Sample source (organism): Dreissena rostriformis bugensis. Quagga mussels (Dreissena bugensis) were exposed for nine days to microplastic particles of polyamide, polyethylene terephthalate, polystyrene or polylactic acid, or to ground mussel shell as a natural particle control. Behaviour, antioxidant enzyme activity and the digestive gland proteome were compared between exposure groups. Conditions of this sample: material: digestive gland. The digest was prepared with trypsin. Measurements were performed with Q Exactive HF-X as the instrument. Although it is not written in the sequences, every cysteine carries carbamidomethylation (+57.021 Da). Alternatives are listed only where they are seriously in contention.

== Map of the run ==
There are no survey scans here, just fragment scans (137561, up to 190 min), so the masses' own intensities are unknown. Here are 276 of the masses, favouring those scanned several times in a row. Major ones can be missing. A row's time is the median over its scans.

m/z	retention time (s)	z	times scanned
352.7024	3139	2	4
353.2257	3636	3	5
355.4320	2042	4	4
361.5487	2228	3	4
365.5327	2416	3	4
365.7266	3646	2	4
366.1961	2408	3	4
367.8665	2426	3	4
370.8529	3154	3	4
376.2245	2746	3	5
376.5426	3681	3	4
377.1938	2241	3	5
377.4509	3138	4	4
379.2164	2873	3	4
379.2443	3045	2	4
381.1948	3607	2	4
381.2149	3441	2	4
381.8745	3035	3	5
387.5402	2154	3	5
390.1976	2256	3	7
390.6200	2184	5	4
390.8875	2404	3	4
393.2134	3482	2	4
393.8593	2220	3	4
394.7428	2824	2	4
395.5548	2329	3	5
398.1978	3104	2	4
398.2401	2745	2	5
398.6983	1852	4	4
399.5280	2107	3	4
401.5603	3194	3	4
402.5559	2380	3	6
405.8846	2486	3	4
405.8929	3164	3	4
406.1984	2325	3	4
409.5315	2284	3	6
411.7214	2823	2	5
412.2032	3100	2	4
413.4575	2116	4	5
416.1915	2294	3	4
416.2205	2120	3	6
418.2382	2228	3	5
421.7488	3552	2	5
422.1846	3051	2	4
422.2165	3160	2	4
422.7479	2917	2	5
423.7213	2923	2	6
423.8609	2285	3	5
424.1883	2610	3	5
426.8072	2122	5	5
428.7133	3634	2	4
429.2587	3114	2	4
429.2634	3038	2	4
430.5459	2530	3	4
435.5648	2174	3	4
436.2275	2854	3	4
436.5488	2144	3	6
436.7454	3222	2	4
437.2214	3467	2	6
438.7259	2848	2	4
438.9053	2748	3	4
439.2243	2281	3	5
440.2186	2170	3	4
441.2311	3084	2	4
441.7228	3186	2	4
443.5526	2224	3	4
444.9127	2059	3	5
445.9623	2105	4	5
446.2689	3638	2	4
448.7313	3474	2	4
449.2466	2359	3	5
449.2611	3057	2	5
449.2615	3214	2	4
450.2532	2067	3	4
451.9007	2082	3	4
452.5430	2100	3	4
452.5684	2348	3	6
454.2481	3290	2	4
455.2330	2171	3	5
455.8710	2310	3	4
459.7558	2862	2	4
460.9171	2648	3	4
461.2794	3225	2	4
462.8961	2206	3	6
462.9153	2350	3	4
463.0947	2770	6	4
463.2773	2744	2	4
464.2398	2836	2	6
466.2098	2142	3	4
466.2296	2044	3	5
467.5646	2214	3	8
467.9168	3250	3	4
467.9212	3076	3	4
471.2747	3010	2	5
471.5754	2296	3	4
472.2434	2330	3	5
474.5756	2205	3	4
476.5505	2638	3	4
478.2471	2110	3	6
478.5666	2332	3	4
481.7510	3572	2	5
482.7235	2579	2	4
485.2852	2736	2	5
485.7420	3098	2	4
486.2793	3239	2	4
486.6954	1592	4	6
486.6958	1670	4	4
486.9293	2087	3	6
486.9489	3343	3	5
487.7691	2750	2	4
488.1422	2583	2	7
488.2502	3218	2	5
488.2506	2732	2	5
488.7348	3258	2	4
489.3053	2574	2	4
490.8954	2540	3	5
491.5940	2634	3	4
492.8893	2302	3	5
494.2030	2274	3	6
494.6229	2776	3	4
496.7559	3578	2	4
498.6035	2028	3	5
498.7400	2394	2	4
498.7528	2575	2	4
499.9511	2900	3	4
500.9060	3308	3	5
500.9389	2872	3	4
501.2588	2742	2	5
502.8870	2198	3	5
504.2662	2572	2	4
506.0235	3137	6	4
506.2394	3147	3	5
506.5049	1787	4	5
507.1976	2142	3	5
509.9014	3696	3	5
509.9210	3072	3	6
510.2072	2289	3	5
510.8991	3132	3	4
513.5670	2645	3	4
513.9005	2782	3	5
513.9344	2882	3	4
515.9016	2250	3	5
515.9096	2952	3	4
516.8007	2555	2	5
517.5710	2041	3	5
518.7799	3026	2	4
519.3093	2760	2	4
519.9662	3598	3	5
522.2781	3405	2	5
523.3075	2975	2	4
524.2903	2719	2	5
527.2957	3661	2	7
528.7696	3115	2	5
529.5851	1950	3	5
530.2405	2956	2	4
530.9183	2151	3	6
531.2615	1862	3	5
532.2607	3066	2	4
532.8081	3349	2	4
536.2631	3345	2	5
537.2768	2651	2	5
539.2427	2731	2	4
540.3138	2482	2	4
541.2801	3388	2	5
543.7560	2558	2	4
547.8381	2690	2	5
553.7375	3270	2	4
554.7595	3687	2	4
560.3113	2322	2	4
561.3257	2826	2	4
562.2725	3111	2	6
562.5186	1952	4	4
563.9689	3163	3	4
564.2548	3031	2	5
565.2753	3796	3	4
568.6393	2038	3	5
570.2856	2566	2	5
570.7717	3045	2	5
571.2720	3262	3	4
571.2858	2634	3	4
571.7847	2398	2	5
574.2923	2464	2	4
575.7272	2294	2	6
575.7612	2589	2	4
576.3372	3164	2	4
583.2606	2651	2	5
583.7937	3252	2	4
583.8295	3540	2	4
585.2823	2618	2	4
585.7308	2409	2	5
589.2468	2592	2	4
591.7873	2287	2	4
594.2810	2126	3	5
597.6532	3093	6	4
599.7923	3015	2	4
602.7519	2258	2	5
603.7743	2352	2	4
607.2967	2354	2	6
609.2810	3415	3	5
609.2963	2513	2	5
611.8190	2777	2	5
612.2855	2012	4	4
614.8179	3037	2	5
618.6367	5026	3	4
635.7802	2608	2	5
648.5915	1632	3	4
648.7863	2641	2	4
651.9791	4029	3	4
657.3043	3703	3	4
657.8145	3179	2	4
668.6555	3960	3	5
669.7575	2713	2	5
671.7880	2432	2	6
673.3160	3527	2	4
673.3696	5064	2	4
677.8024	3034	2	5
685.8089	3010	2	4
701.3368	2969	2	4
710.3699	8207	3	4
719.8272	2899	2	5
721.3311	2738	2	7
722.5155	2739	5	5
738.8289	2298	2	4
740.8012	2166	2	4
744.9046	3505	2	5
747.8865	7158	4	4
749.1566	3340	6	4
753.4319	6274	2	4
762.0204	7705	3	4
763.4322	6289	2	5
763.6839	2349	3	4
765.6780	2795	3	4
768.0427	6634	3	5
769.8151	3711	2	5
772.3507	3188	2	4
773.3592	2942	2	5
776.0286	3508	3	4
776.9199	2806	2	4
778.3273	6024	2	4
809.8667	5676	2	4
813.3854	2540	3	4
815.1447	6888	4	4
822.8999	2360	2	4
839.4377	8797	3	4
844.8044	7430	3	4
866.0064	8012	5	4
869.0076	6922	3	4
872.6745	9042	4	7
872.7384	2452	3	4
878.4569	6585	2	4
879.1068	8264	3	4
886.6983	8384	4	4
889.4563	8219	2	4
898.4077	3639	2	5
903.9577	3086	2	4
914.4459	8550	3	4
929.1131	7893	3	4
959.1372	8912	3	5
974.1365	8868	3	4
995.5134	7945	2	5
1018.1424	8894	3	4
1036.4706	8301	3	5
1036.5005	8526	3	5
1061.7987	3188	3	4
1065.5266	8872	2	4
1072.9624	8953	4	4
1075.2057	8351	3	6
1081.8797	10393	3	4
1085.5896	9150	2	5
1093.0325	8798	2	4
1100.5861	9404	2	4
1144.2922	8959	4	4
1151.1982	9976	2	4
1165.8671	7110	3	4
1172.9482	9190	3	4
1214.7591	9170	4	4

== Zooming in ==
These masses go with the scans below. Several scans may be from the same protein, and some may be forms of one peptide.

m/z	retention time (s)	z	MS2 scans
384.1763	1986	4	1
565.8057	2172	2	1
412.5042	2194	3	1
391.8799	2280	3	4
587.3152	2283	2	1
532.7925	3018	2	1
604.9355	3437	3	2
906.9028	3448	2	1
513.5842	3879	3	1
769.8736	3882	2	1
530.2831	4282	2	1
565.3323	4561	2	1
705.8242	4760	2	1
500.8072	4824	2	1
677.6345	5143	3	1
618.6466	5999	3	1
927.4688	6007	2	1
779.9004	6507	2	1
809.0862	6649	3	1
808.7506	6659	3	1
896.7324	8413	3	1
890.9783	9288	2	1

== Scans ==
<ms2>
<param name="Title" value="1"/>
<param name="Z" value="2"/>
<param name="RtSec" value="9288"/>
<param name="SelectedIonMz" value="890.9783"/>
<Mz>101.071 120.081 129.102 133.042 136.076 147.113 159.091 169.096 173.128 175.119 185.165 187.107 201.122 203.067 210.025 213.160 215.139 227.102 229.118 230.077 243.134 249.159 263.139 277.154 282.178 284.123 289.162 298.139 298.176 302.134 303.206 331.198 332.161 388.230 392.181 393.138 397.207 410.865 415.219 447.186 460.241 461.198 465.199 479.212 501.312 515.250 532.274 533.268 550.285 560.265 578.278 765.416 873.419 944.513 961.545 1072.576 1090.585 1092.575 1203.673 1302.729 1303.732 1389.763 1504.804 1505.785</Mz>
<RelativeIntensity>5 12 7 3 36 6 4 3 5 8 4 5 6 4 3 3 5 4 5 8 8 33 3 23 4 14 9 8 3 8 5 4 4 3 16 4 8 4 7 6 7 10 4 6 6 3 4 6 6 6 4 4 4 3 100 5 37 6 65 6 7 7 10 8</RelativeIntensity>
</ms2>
Explained peaks: 136.08 is imm. Y | 169.10 is internal SV-H2O | 173.13 is internal VT-CO | 175.12 is y1 | 185.17 is internal VL-CO | 187.11 is internal SV | 201.12 is internal VT | 203.07 is internal DS | 213.16 is internal VL | 215.14 is internal LE-CO | 227.10 is internal EP | 229.12 is internal LD | 243.13 is internal LE | 249.16 is a2 | 277.15 is b2 | 284.12 is internal DSV-H2O | 289.16 is y3 | 298.18 is internal PVT | 302.13 is internal DSV | 388.23 is y4 | 392.18 is b3 | 415.22 is internal LDSV | 461.20 is b4-H2O | 479.21 is b4 | 501.31 is y5 | 550.29 is a5 | 560.27 is b5-H2O | 578.28 is b5 | 765.42 is y7 | 944.51 is y9-NH3 | 961.55 is y9 | 1072.58 is y10-H2O | 1090.59 is y10 | 1203.67 is y11 | 1302.73 is y12 | 1303.73 is y12 M+1 | 1389.76 is y13 | 1504.80 is y14
Proposed sequence: YLDSVLEPVTYLVGGR [99%]
Protein: glutamate--tRNA ligase (DPMN_099583, A0A9D4LF73, Dreissena polymorpha)

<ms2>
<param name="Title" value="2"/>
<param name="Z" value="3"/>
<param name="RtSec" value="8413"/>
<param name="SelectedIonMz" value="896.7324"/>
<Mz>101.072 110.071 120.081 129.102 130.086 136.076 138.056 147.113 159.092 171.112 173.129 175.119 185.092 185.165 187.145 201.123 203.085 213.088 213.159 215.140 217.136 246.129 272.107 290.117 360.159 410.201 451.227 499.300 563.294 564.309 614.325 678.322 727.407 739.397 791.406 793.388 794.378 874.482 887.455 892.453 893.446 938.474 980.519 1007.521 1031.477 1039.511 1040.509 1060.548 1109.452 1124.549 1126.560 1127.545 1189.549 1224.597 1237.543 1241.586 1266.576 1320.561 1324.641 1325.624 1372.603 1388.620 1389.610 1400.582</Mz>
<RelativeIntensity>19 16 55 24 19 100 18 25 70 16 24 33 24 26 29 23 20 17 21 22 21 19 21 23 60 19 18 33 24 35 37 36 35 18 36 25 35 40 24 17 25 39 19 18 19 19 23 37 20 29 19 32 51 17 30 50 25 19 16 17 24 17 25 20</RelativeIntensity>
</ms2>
Explained peaks: 101.07 is imm. Q | 120.08 is imm. F | 136.08 is imm. Y | 159.09 is imm. W | 175.12 is y1 | 185.09 is b2-H2O | 499.30 is y5-CH4SO | 563.29 is y5 | 614.33 is y6-CH4SO | 678.32 is y6 | 727.41 is y7-CH4SO | 791.41 is y7 | 938.47 is y8 | 1060.55 is y9-CH4SO | 1109.45 is b9 | 1124.55 is y9 | 1400.58 is b11
Proposed sequence: TTEYNDRNDQYYWFLDALGM[Oxidation]R via the M+1 peak [90%]
Protein: glutamate--tRNA ligase (DPMN_099583, A0A9D4LF73, Dreissena polymorpha)

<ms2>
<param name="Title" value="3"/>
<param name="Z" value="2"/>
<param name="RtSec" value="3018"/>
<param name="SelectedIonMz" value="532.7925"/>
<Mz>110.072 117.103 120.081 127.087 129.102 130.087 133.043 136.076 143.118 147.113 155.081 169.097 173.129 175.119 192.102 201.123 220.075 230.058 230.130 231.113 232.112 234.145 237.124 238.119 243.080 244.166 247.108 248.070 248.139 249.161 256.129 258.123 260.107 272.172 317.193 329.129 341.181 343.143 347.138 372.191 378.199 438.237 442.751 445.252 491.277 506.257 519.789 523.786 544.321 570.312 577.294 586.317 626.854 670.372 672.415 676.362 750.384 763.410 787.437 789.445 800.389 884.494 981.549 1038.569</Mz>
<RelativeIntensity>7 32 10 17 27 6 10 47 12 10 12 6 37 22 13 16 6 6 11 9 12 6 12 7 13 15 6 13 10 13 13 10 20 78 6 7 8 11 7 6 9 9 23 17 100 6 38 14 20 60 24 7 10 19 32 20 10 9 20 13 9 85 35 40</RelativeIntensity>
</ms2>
Explained peaks: 120.08 is imm. F | 129.10 is y1-H2O | 130.09 is y1-NH3 | 147.11 is y1 | 234.15 is y2 | 248.14 is a2 | 258.12 is b2-H2O | 372.19 is b3-NH3 | 378.20 is y4 | 506.26 is y5 | 523.79 is p-H2O 2+ | 577.29 is y6 | 676.36 is y7 | 789.45 is y8
Proposed sequence: QFIVAQGSSK [90%]
Protein: glutamate--tRNA ligase (DPMN_099583, A0A9D4LF73, Dreissena polymorpha)
Probably mixed in: VCSITGPPDKVQAAR (3+), giving 175.12 is y1 | 260.11 is b2 | 317.19 is y3 | 347.14 is b3 | 445.25 is y4 | 544.32 is y5 | 672.42 is y6 | 787.44 is y7 | 884.49 is y8 | 981.55 is y9 | 1038.57 is y10

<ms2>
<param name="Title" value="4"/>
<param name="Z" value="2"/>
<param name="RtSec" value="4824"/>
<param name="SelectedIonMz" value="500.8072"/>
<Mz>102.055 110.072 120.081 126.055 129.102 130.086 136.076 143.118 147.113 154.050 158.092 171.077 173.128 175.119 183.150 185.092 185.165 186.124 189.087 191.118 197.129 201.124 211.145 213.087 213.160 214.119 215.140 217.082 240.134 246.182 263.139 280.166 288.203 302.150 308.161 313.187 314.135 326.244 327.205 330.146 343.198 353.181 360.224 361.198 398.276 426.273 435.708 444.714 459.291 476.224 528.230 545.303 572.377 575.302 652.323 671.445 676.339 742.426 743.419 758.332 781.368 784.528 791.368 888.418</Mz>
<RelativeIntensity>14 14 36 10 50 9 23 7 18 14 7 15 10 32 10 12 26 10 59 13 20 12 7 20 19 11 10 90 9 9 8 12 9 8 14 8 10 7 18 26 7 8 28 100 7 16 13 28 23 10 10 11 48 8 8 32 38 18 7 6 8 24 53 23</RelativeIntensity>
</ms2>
Explained peaks: 102.06 is imm. E | 129.10 is y1-H2O | 130.09 is y1-NH3 | 147.11 is y1 | 189.09 is a2 | 217.08 is b2 | 246.18 is y2 | 313.19 is internal VNV | 326.24 is internal LVL | 327.21 is internal LVN | 343.20 is y3-NH3 | 360.22 is y3 | 426.27 is internal VLVN | 459.29 is y4 | 572.38 is y5 | 671.45 is y6 | 784.53 is y7
Proposed sequence: SELVLVNVK [99%]
Protein: glutamate--tRNA ligase (DPMN_099583, A0A9D4LF73, Dreissena polymorpha)

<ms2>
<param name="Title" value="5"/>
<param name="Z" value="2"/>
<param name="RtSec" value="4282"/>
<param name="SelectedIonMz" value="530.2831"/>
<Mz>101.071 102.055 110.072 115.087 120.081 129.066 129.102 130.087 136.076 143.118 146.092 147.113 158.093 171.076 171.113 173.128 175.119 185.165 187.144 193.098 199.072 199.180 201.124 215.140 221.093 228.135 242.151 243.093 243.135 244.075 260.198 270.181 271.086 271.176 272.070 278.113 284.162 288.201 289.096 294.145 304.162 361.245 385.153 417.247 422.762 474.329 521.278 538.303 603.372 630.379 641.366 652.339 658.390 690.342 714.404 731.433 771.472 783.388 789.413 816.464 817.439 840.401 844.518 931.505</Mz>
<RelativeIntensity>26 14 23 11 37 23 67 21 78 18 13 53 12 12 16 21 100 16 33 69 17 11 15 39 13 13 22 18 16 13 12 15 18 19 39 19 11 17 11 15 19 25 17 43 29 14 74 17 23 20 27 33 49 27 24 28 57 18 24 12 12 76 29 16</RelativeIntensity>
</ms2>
Explained peaks: 101.07 is a1 | 102.06 is imm. E | 158.09 is y1-NH3 | 175.12 is y1 | 271.09 is b2-H2O | 272.07 is b2-NH3 | 289.10 is b2 | 304.16 is y2 | 385.15 is b3-NH3 | 417.25 is y3 | 521.28 is p-H2O 2+ | 641.37 is y5-NH3 | 658.39 is y5 | 771.47 is y6 | 931.51 is y7
Proposed sequence: QCLQILER [99%]
Protein: Glycerate kinase (DPMN_122268, A0A9D4GNQ0, Dreissena polymorpha)

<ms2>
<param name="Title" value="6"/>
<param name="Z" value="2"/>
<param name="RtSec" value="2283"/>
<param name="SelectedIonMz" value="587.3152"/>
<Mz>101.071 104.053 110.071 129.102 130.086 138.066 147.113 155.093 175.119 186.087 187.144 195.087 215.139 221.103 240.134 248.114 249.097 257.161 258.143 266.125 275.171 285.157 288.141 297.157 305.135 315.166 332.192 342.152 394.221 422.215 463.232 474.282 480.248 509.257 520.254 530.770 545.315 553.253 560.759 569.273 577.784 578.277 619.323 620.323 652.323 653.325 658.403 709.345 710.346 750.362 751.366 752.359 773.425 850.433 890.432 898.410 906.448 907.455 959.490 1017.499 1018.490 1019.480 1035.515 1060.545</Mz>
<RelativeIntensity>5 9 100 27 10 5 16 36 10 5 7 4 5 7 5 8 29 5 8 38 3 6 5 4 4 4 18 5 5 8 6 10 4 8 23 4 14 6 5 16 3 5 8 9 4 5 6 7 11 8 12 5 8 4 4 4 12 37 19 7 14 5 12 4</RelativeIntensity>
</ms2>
Explained peaks: 175.12 is y1 | 187.14 is a2 | 215.14 is b2 | 474.28 is y5 | 480.25 is y10 2+ | 530.77 is y11 2+ | 545.32 is y6 | 658.40 is y7 | 773.43 is y8 | 959.49 is y10 | 1060.55 is y11
Proposed sequence: LTGEDLAGGGKR [90%]
Protein: glutamate--tRNA ligase (DPMN_099583, A0A9D4LF73, Dreissena polymorpha)

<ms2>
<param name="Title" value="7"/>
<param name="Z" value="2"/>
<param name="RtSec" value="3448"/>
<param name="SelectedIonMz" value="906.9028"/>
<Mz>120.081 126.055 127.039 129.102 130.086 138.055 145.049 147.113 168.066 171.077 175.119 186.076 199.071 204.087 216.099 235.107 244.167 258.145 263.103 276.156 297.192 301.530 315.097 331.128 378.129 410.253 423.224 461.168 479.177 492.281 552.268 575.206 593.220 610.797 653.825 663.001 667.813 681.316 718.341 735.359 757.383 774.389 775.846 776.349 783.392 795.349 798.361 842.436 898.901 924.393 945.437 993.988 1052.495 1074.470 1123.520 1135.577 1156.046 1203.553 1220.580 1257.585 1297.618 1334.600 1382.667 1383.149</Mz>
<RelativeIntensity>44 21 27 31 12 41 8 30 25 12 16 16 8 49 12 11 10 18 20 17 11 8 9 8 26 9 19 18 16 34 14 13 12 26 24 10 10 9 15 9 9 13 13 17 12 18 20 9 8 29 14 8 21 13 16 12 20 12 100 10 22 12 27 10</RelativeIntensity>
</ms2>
Explained peaks: 120.08 is imm. F | 129.10 is y1-H2O | 130.09 is y1-NH3 | 147.11 is y1 | 216.10 is internal TN | 235.11 is a2 | 258.15 is y2-H2O | 263.10 is b2 | 276.16 is y2 | 297.19 is internal PAK | 378.13 is b3 | 423.22 is y3 | 461.17 is b4-H2O | 479.18 is b4 | 552.27 is y4 | 575.21 is b5-H2O | 593.22 is b5 | 610.80 is y10 2+ | 667.81 is y11 2+ | 681.32 is y5 | 718.34 is y12 2+ | 775.85 is y13 2+ | 776.35 is y13 2+ M+1 | 795.35 is y6 | 924.39 is y7 | 1052.50 is y8 | 1123.52 is y9 | 1203.55 is y10-NH3 | 1220.58 is y10
Proposed sequence: FDDTNPAKENEEFEK [99%]
Protein: glutamate--tRNA ligase (DPMN_099583, A0A9D4LF73, Dreissena polymorpha)

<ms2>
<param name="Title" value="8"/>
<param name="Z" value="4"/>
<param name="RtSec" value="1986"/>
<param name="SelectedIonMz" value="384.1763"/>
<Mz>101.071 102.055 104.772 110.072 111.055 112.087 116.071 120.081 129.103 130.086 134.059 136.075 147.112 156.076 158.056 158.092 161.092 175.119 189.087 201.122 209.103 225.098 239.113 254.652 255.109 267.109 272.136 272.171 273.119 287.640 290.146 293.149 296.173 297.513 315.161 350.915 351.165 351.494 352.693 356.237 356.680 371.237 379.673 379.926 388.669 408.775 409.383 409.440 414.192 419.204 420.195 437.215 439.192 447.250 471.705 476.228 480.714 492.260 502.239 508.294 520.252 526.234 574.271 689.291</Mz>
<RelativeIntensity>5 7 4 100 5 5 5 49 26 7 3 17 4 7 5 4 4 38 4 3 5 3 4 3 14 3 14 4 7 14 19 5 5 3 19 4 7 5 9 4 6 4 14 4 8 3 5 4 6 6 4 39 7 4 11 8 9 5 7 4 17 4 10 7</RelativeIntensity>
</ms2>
Explained peaks: 110.07 is imm. H | 112.09 is imm. R-NH3 | 120.08 is imm. F | 158.09 is y1-NH3 | 161.09 is internal TS-CO | 175.12 is y1 | 189.09 is internal TS | 239.11 is internal TH | 255.11 is b2-NH3 | 272.14 is b2 | 273.12 is y2-NH3 | 287.64 is y4 2+ | 290.15 is y2 | 379.67 is p-H2O 4+ | 379.93 is p-H2O 4+ M+1 | 388.67 is y6 2+ | 414.19 is b7-H2O 2+ | 419.20 is b3 | 437.22 is y3 | 439.19 is y7 2+ | 471.71 is b8-H2O 2+ | 480.71 is b8 2+ | 492.26 is a4 | 502.24 is b4-H2O | 520.25 is b4 | 574.27 is y4 | 689.29 is y5
Proposed sequence: DRFTHTSDHFDR [99%]
Protein: glutamate--tRNA ligase (DPMN_099583, A0A9D4LF73, Dreissena polymorpha)

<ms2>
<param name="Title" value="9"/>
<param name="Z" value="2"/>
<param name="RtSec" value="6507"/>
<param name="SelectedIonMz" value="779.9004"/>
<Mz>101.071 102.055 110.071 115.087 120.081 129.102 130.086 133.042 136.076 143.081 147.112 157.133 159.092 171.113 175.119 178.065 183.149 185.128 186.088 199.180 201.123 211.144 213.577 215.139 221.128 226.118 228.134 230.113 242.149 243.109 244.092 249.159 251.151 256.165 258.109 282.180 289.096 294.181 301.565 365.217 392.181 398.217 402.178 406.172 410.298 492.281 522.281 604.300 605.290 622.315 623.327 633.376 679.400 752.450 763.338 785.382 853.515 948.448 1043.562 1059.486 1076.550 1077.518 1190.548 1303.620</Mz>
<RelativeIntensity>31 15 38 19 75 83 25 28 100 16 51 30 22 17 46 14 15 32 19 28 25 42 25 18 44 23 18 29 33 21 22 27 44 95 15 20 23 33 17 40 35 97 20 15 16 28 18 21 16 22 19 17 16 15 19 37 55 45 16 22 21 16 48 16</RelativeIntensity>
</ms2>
Explained peaks: 101.07 is imm. Q | 102.06 is imm. E | 115.09 is a2 | 120.08 is imm. F | 129.10 is y1-H2O | 130.09 is y1-NH3 | 136.08 is imm. Y | 143.08 is b2 | 147.11 is y1 | 256.17 is b3 | 294.18 is y2 | 365.22 is y3 | 406.17 is internal NQY | 605.29 is y5-NH3 | 622.32 is y5 | 785.38 is y6 | 948.45 is y7 | 1190.55 is y9 | 1303.62 is y10
Proposed sequence: AALLNQYYQEAFK [99%]
Protein: glutamate--tRNA ligase (DPMN_099583, A0A9D4LF73, Dreissena polymorpha)

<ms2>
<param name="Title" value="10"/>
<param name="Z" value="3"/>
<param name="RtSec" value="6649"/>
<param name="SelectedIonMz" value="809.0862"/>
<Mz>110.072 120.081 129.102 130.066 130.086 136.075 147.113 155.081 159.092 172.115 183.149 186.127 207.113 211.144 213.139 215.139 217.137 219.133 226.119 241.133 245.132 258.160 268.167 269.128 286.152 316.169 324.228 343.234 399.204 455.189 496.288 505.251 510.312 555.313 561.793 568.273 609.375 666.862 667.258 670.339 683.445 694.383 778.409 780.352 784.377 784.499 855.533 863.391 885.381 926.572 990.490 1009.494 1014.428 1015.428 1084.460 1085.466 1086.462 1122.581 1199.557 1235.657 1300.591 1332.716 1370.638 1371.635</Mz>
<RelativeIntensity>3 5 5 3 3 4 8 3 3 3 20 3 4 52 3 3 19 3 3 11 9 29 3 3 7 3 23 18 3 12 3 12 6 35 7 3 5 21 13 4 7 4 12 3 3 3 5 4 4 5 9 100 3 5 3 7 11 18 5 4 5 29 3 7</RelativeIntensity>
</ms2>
Explained peaks: 129.10 is y1-H2O | 130.09 is y1-NH3 | 147.11 is y1 | 269.13 is b3-H2O | 683.45 is y7 | 784.50 is y8 | 855.53 is y9 | 926.57 is y10
Proposed sequence: SAQEAGPVSTEVGPGMAATPAALALK via the M+1 peak [60%]
Protein: glutamate--tRNA ligase (DPMN_099583, A0A9D4LF73, Dreissena polymorpha), if the peptide is right

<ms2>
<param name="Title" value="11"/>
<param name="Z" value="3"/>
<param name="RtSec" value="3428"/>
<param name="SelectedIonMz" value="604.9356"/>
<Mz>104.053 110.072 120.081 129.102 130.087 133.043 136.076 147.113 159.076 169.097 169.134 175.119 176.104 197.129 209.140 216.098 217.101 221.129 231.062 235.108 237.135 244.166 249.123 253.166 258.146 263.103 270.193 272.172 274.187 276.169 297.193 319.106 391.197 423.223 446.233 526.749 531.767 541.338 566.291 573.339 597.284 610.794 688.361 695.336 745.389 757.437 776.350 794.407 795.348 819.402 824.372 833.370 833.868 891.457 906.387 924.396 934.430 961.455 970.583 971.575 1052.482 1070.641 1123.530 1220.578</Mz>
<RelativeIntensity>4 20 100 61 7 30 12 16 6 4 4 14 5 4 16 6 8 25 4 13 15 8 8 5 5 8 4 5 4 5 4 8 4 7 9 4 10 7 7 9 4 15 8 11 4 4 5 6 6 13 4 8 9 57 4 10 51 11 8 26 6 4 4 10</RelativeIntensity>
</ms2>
The same neutral mass as scan 7, in a different charge state and at about the same time. Recurring here: scan 7's y1, y3, y6, y7, y8, y9, y10 and y10 2+.
Explained peaks: 120.08 is imm. F | 129.10 is y1-H2O | 130.09 is y1-NH3 | 147.11 is y1 | 235.11 is a2 | 258.15 is y2-H2O | 263.10 is b2 | 297.19 is internal PAK | 423.22 is y3 | 526.75 is y8 2+ | 610.79 is y10 2+ | 795.35 is y6 | 833.37 is y14 2+ | 833.87 is y14 2+ M+1 | 906.39 is y7-H2O | 924.40 is y7 | 1052.48 is y8 | 1123.53 is y9 | 1220.58 is y10
Proposed sequence: FDDTNPAKENEEFEK [99%]
Protein: glutamate--tRNA ligase (DPMN_099583, A0A9D4LF73, Dreissena polymorpha)
Probably mixed in: FKDMDEVVAR (2+), giving 175.12 is y1 | 276.17 is b2 | 391.20 is b3 | 573.34 is y5 | 688.36 is y6 | 819.40 is y7 | 934.43 is y8

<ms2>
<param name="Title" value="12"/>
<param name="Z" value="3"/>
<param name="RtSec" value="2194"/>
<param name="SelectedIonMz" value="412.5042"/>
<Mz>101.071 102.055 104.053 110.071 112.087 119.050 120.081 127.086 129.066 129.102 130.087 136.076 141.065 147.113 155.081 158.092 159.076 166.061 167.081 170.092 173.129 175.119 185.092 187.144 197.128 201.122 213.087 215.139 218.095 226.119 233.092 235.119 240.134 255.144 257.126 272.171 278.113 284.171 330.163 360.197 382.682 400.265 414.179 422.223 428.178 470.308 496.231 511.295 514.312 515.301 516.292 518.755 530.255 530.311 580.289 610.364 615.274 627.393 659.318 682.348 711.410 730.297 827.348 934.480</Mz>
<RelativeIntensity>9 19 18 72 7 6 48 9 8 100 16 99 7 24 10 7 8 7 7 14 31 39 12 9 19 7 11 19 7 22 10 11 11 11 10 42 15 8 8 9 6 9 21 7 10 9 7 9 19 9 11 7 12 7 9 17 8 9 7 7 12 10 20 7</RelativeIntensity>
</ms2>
Explained peaks: 102.06 is imm. E | 104.05 is imm. M | 110.07 is imm. H | 129.10 is y1-H2O | 130.09 is y1-NH3 | 136.08 is imm. Y | 147.11 is y1 | 278.11 is b2 | 284.17 is y2 | 414.18 is y7 2+ | 615.27 is y5 | 730.30 is y6 | 827.35 is y7
Proposed sequence: YNMPDEDSHK [99%]
Protein: Glycerate kinase (DPMN_122268, A0A9D4GNQ0, Dreissena polymorpha)

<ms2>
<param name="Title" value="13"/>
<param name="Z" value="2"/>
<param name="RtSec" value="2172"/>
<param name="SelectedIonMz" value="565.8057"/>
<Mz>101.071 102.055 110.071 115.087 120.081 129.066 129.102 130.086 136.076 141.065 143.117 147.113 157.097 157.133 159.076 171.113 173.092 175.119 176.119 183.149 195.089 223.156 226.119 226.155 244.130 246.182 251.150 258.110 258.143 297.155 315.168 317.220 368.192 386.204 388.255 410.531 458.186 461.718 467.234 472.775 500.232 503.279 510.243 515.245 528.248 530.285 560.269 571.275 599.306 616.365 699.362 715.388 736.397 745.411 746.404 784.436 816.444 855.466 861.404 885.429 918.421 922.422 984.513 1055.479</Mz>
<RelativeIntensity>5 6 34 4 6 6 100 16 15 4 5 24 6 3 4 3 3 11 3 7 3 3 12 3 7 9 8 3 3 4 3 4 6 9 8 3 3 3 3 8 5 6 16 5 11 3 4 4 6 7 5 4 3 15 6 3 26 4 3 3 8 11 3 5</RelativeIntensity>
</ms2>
Explained peaks: 102.06 is imm. E | 129.10 is y1-H2O | 130.09 is y1-NH3 | 147.11 is y1 | 159.08 is a2 | 246.18 is y2 | 258.11 is internal DAA | 297.16 is b3-H2O | 315.17 is b3 | 317.22 is y3 | 368.19 is b4-H2O | 386.20 is b4 | 388.26 is y4 | 472.78 is y9 2+ | 503.28 is y5 | 515.25 is b5 | 530.29 is y10 2+ | 616.37 is y6 | 745.41 is y7 | 816.44 is y8 | 885.43 is b9 | 984.51 is b10
Proposed sequence: ADKAEIDAAVK [99%]
Protein: glutamate--tRNA ligase (DPMN_099583, A0A9D4LF73, Dreissena polymorpha)

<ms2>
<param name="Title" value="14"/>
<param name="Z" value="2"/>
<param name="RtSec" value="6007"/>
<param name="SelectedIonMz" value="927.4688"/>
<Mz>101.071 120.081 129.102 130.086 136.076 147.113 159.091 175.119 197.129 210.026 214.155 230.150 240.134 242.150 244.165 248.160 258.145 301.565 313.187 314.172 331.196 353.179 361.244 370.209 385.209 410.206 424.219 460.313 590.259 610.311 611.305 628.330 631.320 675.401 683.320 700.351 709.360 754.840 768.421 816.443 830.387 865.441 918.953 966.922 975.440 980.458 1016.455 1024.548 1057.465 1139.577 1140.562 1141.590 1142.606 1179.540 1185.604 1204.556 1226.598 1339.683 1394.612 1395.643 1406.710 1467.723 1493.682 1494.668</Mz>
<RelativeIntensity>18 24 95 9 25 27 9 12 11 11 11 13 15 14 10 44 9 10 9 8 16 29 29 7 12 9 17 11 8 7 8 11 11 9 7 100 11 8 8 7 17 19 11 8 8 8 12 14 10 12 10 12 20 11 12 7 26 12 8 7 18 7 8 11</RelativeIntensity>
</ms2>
Explained peaks: 101.07 is imm. Q | 129.10 is y1-H2O | 130.09 is y1-NH3 | 136.08 is imm. Y | 147.11 is y1 | 159.09 is imm. W | 230.15 is a2 | 240.13 is b2-H2O | 248.16 is y2 | 258.15 is b2 | 361.24 is y3 | 460.31 is y4 | 590.26 is b9 2+ | 610.31 is b5-H2O | 611.31 is b5-NH3 | 628.33 is b5 | 675.40 is y6 | 830.39 is b7 | 918.95 is p-NH3 2+ | 1016.46 is b8 | 1024.55 is y8 | 1139.58 is y9 | 1179.54 is b9 | 1226.60 is y10 | 1339.68 is y11 | 1394.61 is b11 | 1467.72 is y12 | 1493.68 is b12
Proposed sequence: KEEQLSDWYSQVITK [99%]
Protein: glutamate--tRNA ligase (DPMN_099583, A0A9D4LF73, Dreissena polymorpha)

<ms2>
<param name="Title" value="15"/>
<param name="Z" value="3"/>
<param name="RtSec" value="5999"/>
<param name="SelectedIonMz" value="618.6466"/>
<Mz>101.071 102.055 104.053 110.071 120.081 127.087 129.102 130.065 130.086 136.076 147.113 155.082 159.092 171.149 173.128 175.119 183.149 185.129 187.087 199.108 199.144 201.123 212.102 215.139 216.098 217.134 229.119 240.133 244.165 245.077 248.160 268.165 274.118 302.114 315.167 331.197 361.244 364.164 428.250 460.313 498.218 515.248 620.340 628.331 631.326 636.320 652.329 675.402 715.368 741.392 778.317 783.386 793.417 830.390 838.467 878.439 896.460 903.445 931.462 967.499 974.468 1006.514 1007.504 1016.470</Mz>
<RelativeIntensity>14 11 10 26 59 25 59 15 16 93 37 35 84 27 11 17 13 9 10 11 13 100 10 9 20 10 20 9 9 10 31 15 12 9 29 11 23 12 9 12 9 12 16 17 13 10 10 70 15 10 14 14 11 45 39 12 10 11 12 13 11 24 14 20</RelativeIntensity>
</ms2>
The same neutral mass as scan 14, in a different charge state and at about the same time. Shared peaks include that scan's b5, b7, b8, y1, y2, y3, y4 and y6.
Explained peaks: 101.07 is imm. Q | 102.06 is imm. E | 129.10 is y1-H2O | 130.09 is y1-NH3 | 136.08 is imm. Y | 147.11 is y1 | 159.09 is imm. W | 240.13 is b2-H2O | 248.16 is y2 | 315.17 is internal SQV | 361.24 is y3 | 428.25 is internal SQVI | 460.31 is y4 | 498.22 is b4-NH3 | 515.25 is b4 | 628.33 is b5 | 675.40 is y6 | 715.37 is b6 | 830.39 is b7 | 838.47 is y7 | 1016.47 is b8
Proposed sequence: KEEQLSDWYSQVITK [99%]
Protein: glutamate--tRNA ligase (DPMN_099583, A0A9D4LF73, Dreissena polymorpha)

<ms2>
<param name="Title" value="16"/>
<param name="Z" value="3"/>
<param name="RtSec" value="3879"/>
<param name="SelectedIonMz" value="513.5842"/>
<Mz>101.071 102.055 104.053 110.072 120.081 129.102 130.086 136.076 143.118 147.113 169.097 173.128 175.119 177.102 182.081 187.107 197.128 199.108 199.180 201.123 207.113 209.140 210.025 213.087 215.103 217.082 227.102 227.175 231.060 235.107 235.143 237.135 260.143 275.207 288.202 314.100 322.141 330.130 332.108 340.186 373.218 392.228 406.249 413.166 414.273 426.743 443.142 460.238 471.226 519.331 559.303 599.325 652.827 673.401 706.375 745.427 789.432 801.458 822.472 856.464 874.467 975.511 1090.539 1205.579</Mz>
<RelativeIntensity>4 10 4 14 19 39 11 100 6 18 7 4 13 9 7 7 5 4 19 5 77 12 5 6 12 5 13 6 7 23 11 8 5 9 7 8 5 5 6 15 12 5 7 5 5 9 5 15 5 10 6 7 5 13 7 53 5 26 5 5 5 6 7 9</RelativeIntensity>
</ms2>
Explained peaks: 102.06 is imm. E | 104.05 is imm. M | 129.10 is y1-H2O | 130.09 is y1-NH3 | 136.08 is imm. Y | 147.11 is y1 | 187.11 is internal VD-CO | 199.11 is internal EP-CO | 207.11 is a2 | 215.10 is internal VD | 217.08 is internal DT | 227.10 is internal EP | 231.06 is internal DD | 235.11 is b2 | 260.14 is internal MK | 275.21 is y2 | 314.10 is internal DDT-H2O | 330.13 is internal VDD | 332.11 is internal DDT | 340.19 is internal PEL | 373.22 is y6 2+ | 406.25 is y3 | 471.23 is internal PELM | 519.33 is y4 | 599.33 is internal PELMK | 652.83 is y11 2+ | 745.43 is y6 | 856.46 is y7-H2O | 874.47 is y7 | 975.51 is y8 | 1090.54 is y9 | 1205.58 is y10
Proposed sequence: AYVDDTEPELMKK [99%]
Protein: glutamate--tRNA ligase (DPMN_099583, A0A9D4LF73, Dreissena polymorpha)

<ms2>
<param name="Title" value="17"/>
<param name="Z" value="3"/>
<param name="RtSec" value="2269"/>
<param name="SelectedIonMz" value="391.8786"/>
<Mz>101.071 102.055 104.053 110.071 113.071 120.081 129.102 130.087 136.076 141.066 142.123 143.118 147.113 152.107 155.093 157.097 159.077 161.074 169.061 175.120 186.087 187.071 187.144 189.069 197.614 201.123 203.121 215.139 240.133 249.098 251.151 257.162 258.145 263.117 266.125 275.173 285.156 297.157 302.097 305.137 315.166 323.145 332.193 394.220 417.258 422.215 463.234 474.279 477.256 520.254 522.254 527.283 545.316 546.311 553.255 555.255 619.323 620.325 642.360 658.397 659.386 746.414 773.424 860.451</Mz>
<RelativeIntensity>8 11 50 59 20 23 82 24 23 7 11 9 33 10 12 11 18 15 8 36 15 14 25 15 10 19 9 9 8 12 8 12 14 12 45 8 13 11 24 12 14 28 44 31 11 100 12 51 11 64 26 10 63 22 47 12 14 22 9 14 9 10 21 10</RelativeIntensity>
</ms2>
Same neutral mass as scan 6, at another charge and at about the same time. Shared peaks include scan 6's b2, y1, y5, y6, y7 and y8.
Explained peaks: 102.06 is imm. E | 175.12 is y1 | 187.14 is a2 | 215.14 is b2 | 417.26 is y4 | 474.28 is y5 | 522.25 is y11-NH3 2+ | 545.32 is y6 | 658.40 is y7 | 773.42 is y8
Proposed sequence: LTGEDLAGGGKR [99%]
Protein: glutamate--tRNA ligase (DPMN_099583, A0A9D4LF73, Dreissena polymorpha)

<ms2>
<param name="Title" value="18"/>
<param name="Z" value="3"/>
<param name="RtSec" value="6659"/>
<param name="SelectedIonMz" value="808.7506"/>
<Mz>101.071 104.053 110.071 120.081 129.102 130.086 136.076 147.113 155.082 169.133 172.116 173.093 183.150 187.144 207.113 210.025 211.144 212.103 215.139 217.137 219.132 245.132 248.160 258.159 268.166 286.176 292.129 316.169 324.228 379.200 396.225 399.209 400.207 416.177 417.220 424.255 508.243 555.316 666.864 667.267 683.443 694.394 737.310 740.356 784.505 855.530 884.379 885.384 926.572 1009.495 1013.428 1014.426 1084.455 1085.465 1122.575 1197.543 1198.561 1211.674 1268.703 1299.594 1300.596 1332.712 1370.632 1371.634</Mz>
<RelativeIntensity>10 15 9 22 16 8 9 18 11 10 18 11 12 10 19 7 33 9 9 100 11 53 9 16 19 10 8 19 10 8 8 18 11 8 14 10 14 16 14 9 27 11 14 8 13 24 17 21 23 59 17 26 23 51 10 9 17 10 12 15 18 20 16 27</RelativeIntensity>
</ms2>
Explained peaks: 101.07 is imm. Q | 104.05 is imm. M | 129.10 is y1-H2O | 130.09 is y1-NH3 | 147.11 is y1 | 416.18 is b4 | 683.44 is y7 | 740.36 is b8 | 855.53 is y9 | 926.57 is y10 | 1211.67 is y13 | 1268.70 is y14
Proposed sequence: SAQEAGPVSTEVGPGMAATPAALALK [90%]
Protein: glutamate--tRNA ligase (DPMN_099583, A0A9D4LF73, Dreissena polymorpha)

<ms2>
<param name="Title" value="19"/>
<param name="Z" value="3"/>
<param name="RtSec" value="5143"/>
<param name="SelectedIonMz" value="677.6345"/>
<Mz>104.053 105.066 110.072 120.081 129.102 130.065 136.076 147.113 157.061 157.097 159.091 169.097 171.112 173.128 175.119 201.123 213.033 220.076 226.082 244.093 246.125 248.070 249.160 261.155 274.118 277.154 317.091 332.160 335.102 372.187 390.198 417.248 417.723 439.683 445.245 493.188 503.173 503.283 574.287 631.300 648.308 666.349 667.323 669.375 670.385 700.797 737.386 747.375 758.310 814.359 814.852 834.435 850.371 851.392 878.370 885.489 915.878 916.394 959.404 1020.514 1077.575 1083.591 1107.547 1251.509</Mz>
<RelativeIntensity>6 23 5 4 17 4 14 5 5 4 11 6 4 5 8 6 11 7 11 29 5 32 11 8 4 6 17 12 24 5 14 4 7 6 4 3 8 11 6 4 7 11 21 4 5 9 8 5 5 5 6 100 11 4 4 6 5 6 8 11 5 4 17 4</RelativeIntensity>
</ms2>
Explained peaks: 104.05 is imm. M | 136.08 is imm. Y | 173.13 is a2 | 175.12 is y1 | 201.12 is b2 | 332.16 is b3 | 667.32 is y5 | 700.80 is y11 2+ | 758.31 is y12 2+ | 814.85 is y13 2+ | 850.37 is y14 2+ | 959.40 is y16 2+
Proposed sequence: ISMALDNGCMRDPTMYR [99%]
Protein: glutamate--tRNA ligase (DPMN_099583, A0A9D4LF73, Dreissena polymorpha)

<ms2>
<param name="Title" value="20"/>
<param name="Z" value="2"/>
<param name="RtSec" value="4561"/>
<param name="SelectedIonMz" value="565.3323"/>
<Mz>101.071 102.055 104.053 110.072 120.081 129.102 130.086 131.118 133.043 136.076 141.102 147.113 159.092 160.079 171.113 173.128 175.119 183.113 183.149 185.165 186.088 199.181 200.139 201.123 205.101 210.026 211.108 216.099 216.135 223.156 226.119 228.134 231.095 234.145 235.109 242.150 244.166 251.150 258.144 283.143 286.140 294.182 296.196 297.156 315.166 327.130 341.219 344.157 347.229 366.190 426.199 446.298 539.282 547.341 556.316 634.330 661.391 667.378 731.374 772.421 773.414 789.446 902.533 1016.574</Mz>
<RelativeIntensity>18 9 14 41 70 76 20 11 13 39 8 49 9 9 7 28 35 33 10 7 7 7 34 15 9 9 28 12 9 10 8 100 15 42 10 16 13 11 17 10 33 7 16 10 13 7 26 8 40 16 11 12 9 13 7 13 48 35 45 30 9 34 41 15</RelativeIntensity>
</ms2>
Explained peaks: 101.07 is imm. Q | 129.10 is y1-H2O | 130.09 is y1-NH3 | 147.11 is y1 | 200.14 is a2 | 211.11 is b2-NH3 | 216.14 is y2-H2O | 228.13 is b2 | 234.15 is y2 | 297.16 is internal NTV-H2O | 315.17 is internal NTV | 341.22 is b3 | 344.16 is internal QNT | 347.23 is y3 | 446.30 is y4 | 547.34 is y5 | 661.39 is y6 | 772.42 is y7-NH3 | 789.45 is y7 | 902.53 is y8 | 1016.57 is y9
Proposed sequence: LNLQNTVLSK [99%]
Protein: glutamate--tRNA ligase (DPMN_099583, A0A9D4LF73, Dreissena polymorpha)

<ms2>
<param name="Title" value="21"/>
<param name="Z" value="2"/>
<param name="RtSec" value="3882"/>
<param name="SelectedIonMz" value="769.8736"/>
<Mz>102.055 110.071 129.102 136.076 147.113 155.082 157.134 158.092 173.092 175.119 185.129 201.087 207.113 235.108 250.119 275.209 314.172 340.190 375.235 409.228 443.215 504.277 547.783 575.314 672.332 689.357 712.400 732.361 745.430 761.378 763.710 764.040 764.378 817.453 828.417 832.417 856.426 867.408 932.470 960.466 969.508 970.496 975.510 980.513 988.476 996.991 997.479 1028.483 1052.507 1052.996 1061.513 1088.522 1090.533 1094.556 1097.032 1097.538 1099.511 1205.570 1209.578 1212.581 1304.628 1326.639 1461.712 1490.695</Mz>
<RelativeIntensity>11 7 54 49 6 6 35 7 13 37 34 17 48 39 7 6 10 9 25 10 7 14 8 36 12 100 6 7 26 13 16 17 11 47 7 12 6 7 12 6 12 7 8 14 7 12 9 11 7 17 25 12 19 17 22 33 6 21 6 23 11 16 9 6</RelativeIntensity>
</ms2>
Same neutral mass as scan 16, in a different charge state and at about the same time. Shared peaks include that scan's b2, y1, y2, y6, y8, y9 and y10.
Explained peaks: 102.06 is imm. E | 129.10 is y1-H2O | 136.08 is imm. Y | 147.11 is y1 | 207.11 is a2 | 235.11 is b2 | 275.21 is y2 | 745.43 is y6 | 975.51 is y8 | 1090.53 is y9 | 1205.57 is y10 | 1304.63 is y11
Proposed sequence: AYVDDTEPELMKK [99%]
Protein: glutamate--tRNA ligase (DPMN_099583, A0A9D4LF73, Dreissena polymorpha)

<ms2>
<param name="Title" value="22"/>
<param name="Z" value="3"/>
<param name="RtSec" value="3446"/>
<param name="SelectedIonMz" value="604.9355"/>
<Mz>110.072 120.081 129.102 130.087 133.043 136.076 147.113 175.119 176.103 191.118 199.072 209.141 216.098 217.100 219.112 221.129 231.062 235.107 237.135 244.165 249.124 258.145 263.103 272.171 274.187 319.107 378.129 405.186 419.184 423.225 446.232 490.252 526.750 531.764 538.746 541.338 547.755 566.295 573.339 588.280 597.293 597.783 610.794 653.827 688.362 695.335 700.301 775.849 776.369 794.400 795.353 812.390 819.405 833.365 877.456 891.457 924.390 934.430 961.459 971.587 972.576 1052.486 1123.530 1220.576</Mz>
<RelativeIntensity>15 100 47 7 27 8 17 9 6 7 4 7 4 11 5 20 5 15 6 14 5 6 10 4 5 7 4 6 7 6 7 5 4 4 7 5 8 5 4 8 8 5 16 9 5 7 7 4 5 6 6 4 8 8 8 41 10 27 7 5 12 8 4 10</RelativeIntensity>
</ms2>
The same precursor as scan 11 and at about the same time. Shared peaks include that scan's y6, y7, y8, y8 2+, y9, y10, y10 2+ and y14 2+.
Explained peaks: 120.08 is imm. F | 129.10 is y1-H2O | 130.09 is y1-NH3 | 147.11 is y1 | 235.11 is a2 | 258.15 is y2-H2O | 263.10 is b2 | 378.13 is b3 | 423.23 is y3 | 526.75 is y8 2+ | 610.79 is y10 2+ | 775.85 is y13 2+ | 795.35 is y6 | 833.37 is y14 2+ | 924.39 is y7 | 1052.49 is y8 | 1123.53 is y9 | 1220.58 is y10
Proposed sequence: FDDTNPAKENEEFEK [99%]
Protein: glutamate--tRNA ligase (DPMN_099583, A0A9D4LF73, Dreissena polymorpha)
Probably mixed in: FKDMDEVVAR (2+), giving 175.12 is y1 | 573.34 is y5 | 688.36 is y6 | 819.41 is y7 | 934.43 is y8

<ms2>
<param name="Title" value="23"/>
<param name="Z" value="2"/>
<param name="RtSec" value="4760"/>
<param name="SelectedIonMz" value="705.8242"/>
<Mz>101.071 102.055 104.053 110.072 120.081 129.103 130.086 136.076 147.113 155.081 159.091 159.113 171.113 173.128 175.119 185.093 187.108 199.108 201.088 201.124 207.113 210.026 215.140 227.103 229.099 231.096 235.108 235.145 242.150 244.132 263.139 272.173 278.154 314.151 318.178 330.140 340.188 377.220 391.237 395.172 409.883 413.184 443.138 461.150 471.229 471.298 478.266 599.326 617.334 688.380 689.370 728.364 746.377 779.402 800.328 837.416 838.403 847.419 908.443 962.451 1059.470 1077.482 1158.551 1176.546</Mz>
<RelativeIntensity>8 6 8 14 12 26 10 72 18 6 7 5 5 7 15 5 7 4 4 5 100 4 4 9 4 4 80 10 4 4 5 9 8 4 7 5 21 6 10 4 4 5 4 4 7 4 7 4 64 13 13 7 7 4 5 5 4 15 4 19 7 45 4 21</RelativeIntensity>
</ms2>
Compared with scan 16, the neutral mass is about 128.10 Da lighter. Shared peaks include scan 16's b2 and y1. Shifted by that mass: that scan's y3 to 278.15 (y2 here), y4 to 391.24 (y3 here), y6 to 617.33 (y5 here), y7 to 746.38 (y6 here), y8 to 847.42 (y7 here).
Explained peaks: 102.06 is imm. E | 104.05 is imm. M | 129.10 is y1-H2O | 130.09 is y1-NH3 | 136.08 is imm. Y | 147.11 is y1 | 199.11 is internal EP-CO | 207.11 is a2 | 227.10 is internal EP | 231.10 is internal TE | 235.11 is b2 | 235.15 is internal YV-CO | 263.14 is internal YV | 278.15 is y2 | 340.19 is internal PEL | 391.24 is y3 | 461.15 is internal DDTE | 471.23 is internal PELM | 599.33 is y5-H2O | 617.33 is y5 | 728.36 is y6-H2O | 746.38 is y6 | 847.42 is y7 | 962.45 is y8 | 1059.47 is y9-H2O | 1077.48 is y9 | 1176.55 is y10
Proposed sequence: AYVDDTEPELMK [99%]
Protein: glutamate--tRNA ligase (DPMN_099583, A0A9D4LF73, Dreissena polymorpha)

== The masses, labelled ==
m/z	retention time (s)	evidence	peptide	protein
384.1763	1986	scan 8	DRFTHTSDHFDR	glutamate--tRNA ligase (A0A9D4LF73)
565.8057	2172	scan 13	ADKAEIDAAVK	glutamate--tRNA ligase (A0A9D4LF73)
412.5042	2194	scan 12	YNMPDEDSHK	Glycerate kinase (A0A9D4GNQ0)
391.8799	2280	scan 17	LTGEDLAGGGKR	glutamate--tRNA ligase (A0A9D4LF73)
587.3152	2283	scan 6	LTGEDLAGGGKR	glutamate--tRNA ligase (A0A9D4LF73)
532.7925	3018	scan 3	QFIVAQGSSK	glutamate--tRNA ligase (A0A9D4LF73)
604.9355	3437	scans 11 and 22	FDDTNPAKENEEFEK	glutamate--tRNA ligase (A0A9D4LF73)
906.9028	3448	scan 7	FDDTNPAKENEEFEK	glutamate--tRNA ligase (A0A9D4LF73)
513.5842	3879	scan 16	AYVDDTEPELMKK	glutamate--tRNA ligase (A0A9D4LF73)
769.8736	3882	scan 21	AYVDDTEPELMKK	glutamate--tRNA ligase (A0A9D4LF73)
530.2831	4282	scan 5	QCLQILER	Glycerate kinase (A0A9D4GNQ0)
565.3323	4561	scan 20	LNLQNTVLSK	glutamate--tRNA ligase (A0A9D4LF73)
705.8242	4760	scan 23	AYVDDTEPELMK	glutamate--tRNA ligase (A0A9D4LF73)
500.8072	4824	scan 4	SELVLVNVK	glutamate--tRNA ligase (A0A9D4LF73)
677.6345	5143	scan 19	ISMALDNGCMRDPTMYR	glutamate--tRNA ligase (A0A9D4LF73)
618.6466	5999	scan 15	KEEQLSDWYSQVITK	glutamate--tRNA ligase (A0A9D4LF73)
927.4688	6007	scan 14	KEEQLSDWYSQVITK	glutamate--tRNA ligase (A0A9D4LF73)
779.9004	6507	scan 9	AALLNQYYQEAFK	glutamate--tRNA ligase (A0A9D4LF73)
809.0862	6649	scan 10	SAQEAGPVSTEVGPGMAATPAALALK via the M+1 peak (uncertain)	glutamate--tRNA ligase (A0A9D4LF73), if the peptide is right
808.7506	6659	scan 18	SAQEAGPVSTEVGPGMAATPAALALK	glutamate--tRNA ligase (A0A9D4LF73)
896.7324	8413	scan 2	TTEYNDRNDQYYWFLDALGM[Oxidation]R via the M+1 peak	glutamate--tRNA ligase (A0A9D4LF73)
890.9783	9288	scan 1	YLDSVLEPVTYLVGGR	glutamate--tRNA ligase (A0A9D4LF73)

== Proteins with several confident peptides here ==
- Scans 1, 2, 3, 4, 6, 7, 8, 9, 11, 13, 14, 15, 16, 17, 18, 19, 20, 21, 22 and 23: 15 peptides of glutamate--tRNA ligase (DPMN_099583, A0A9D4LF73, Dreissena polymorpha). These scans cover residues 100-115, 221-233, 240-254, 268-279, 293-305, 346-362, 400-420, 430-439, 477-486, 517-525, 798-808, 987-1012, 1052-1063 and 1119-1133 of its 1199 residues. Scan 10 may belong here too.
- Scans 5 and 12: 2 peptides of Glycerate kinase (DPMN_122268, A0A9D4GNQ0, Dreissena polymorpha). These scans cover residues 199-208 and 321-328 of its 605 residues.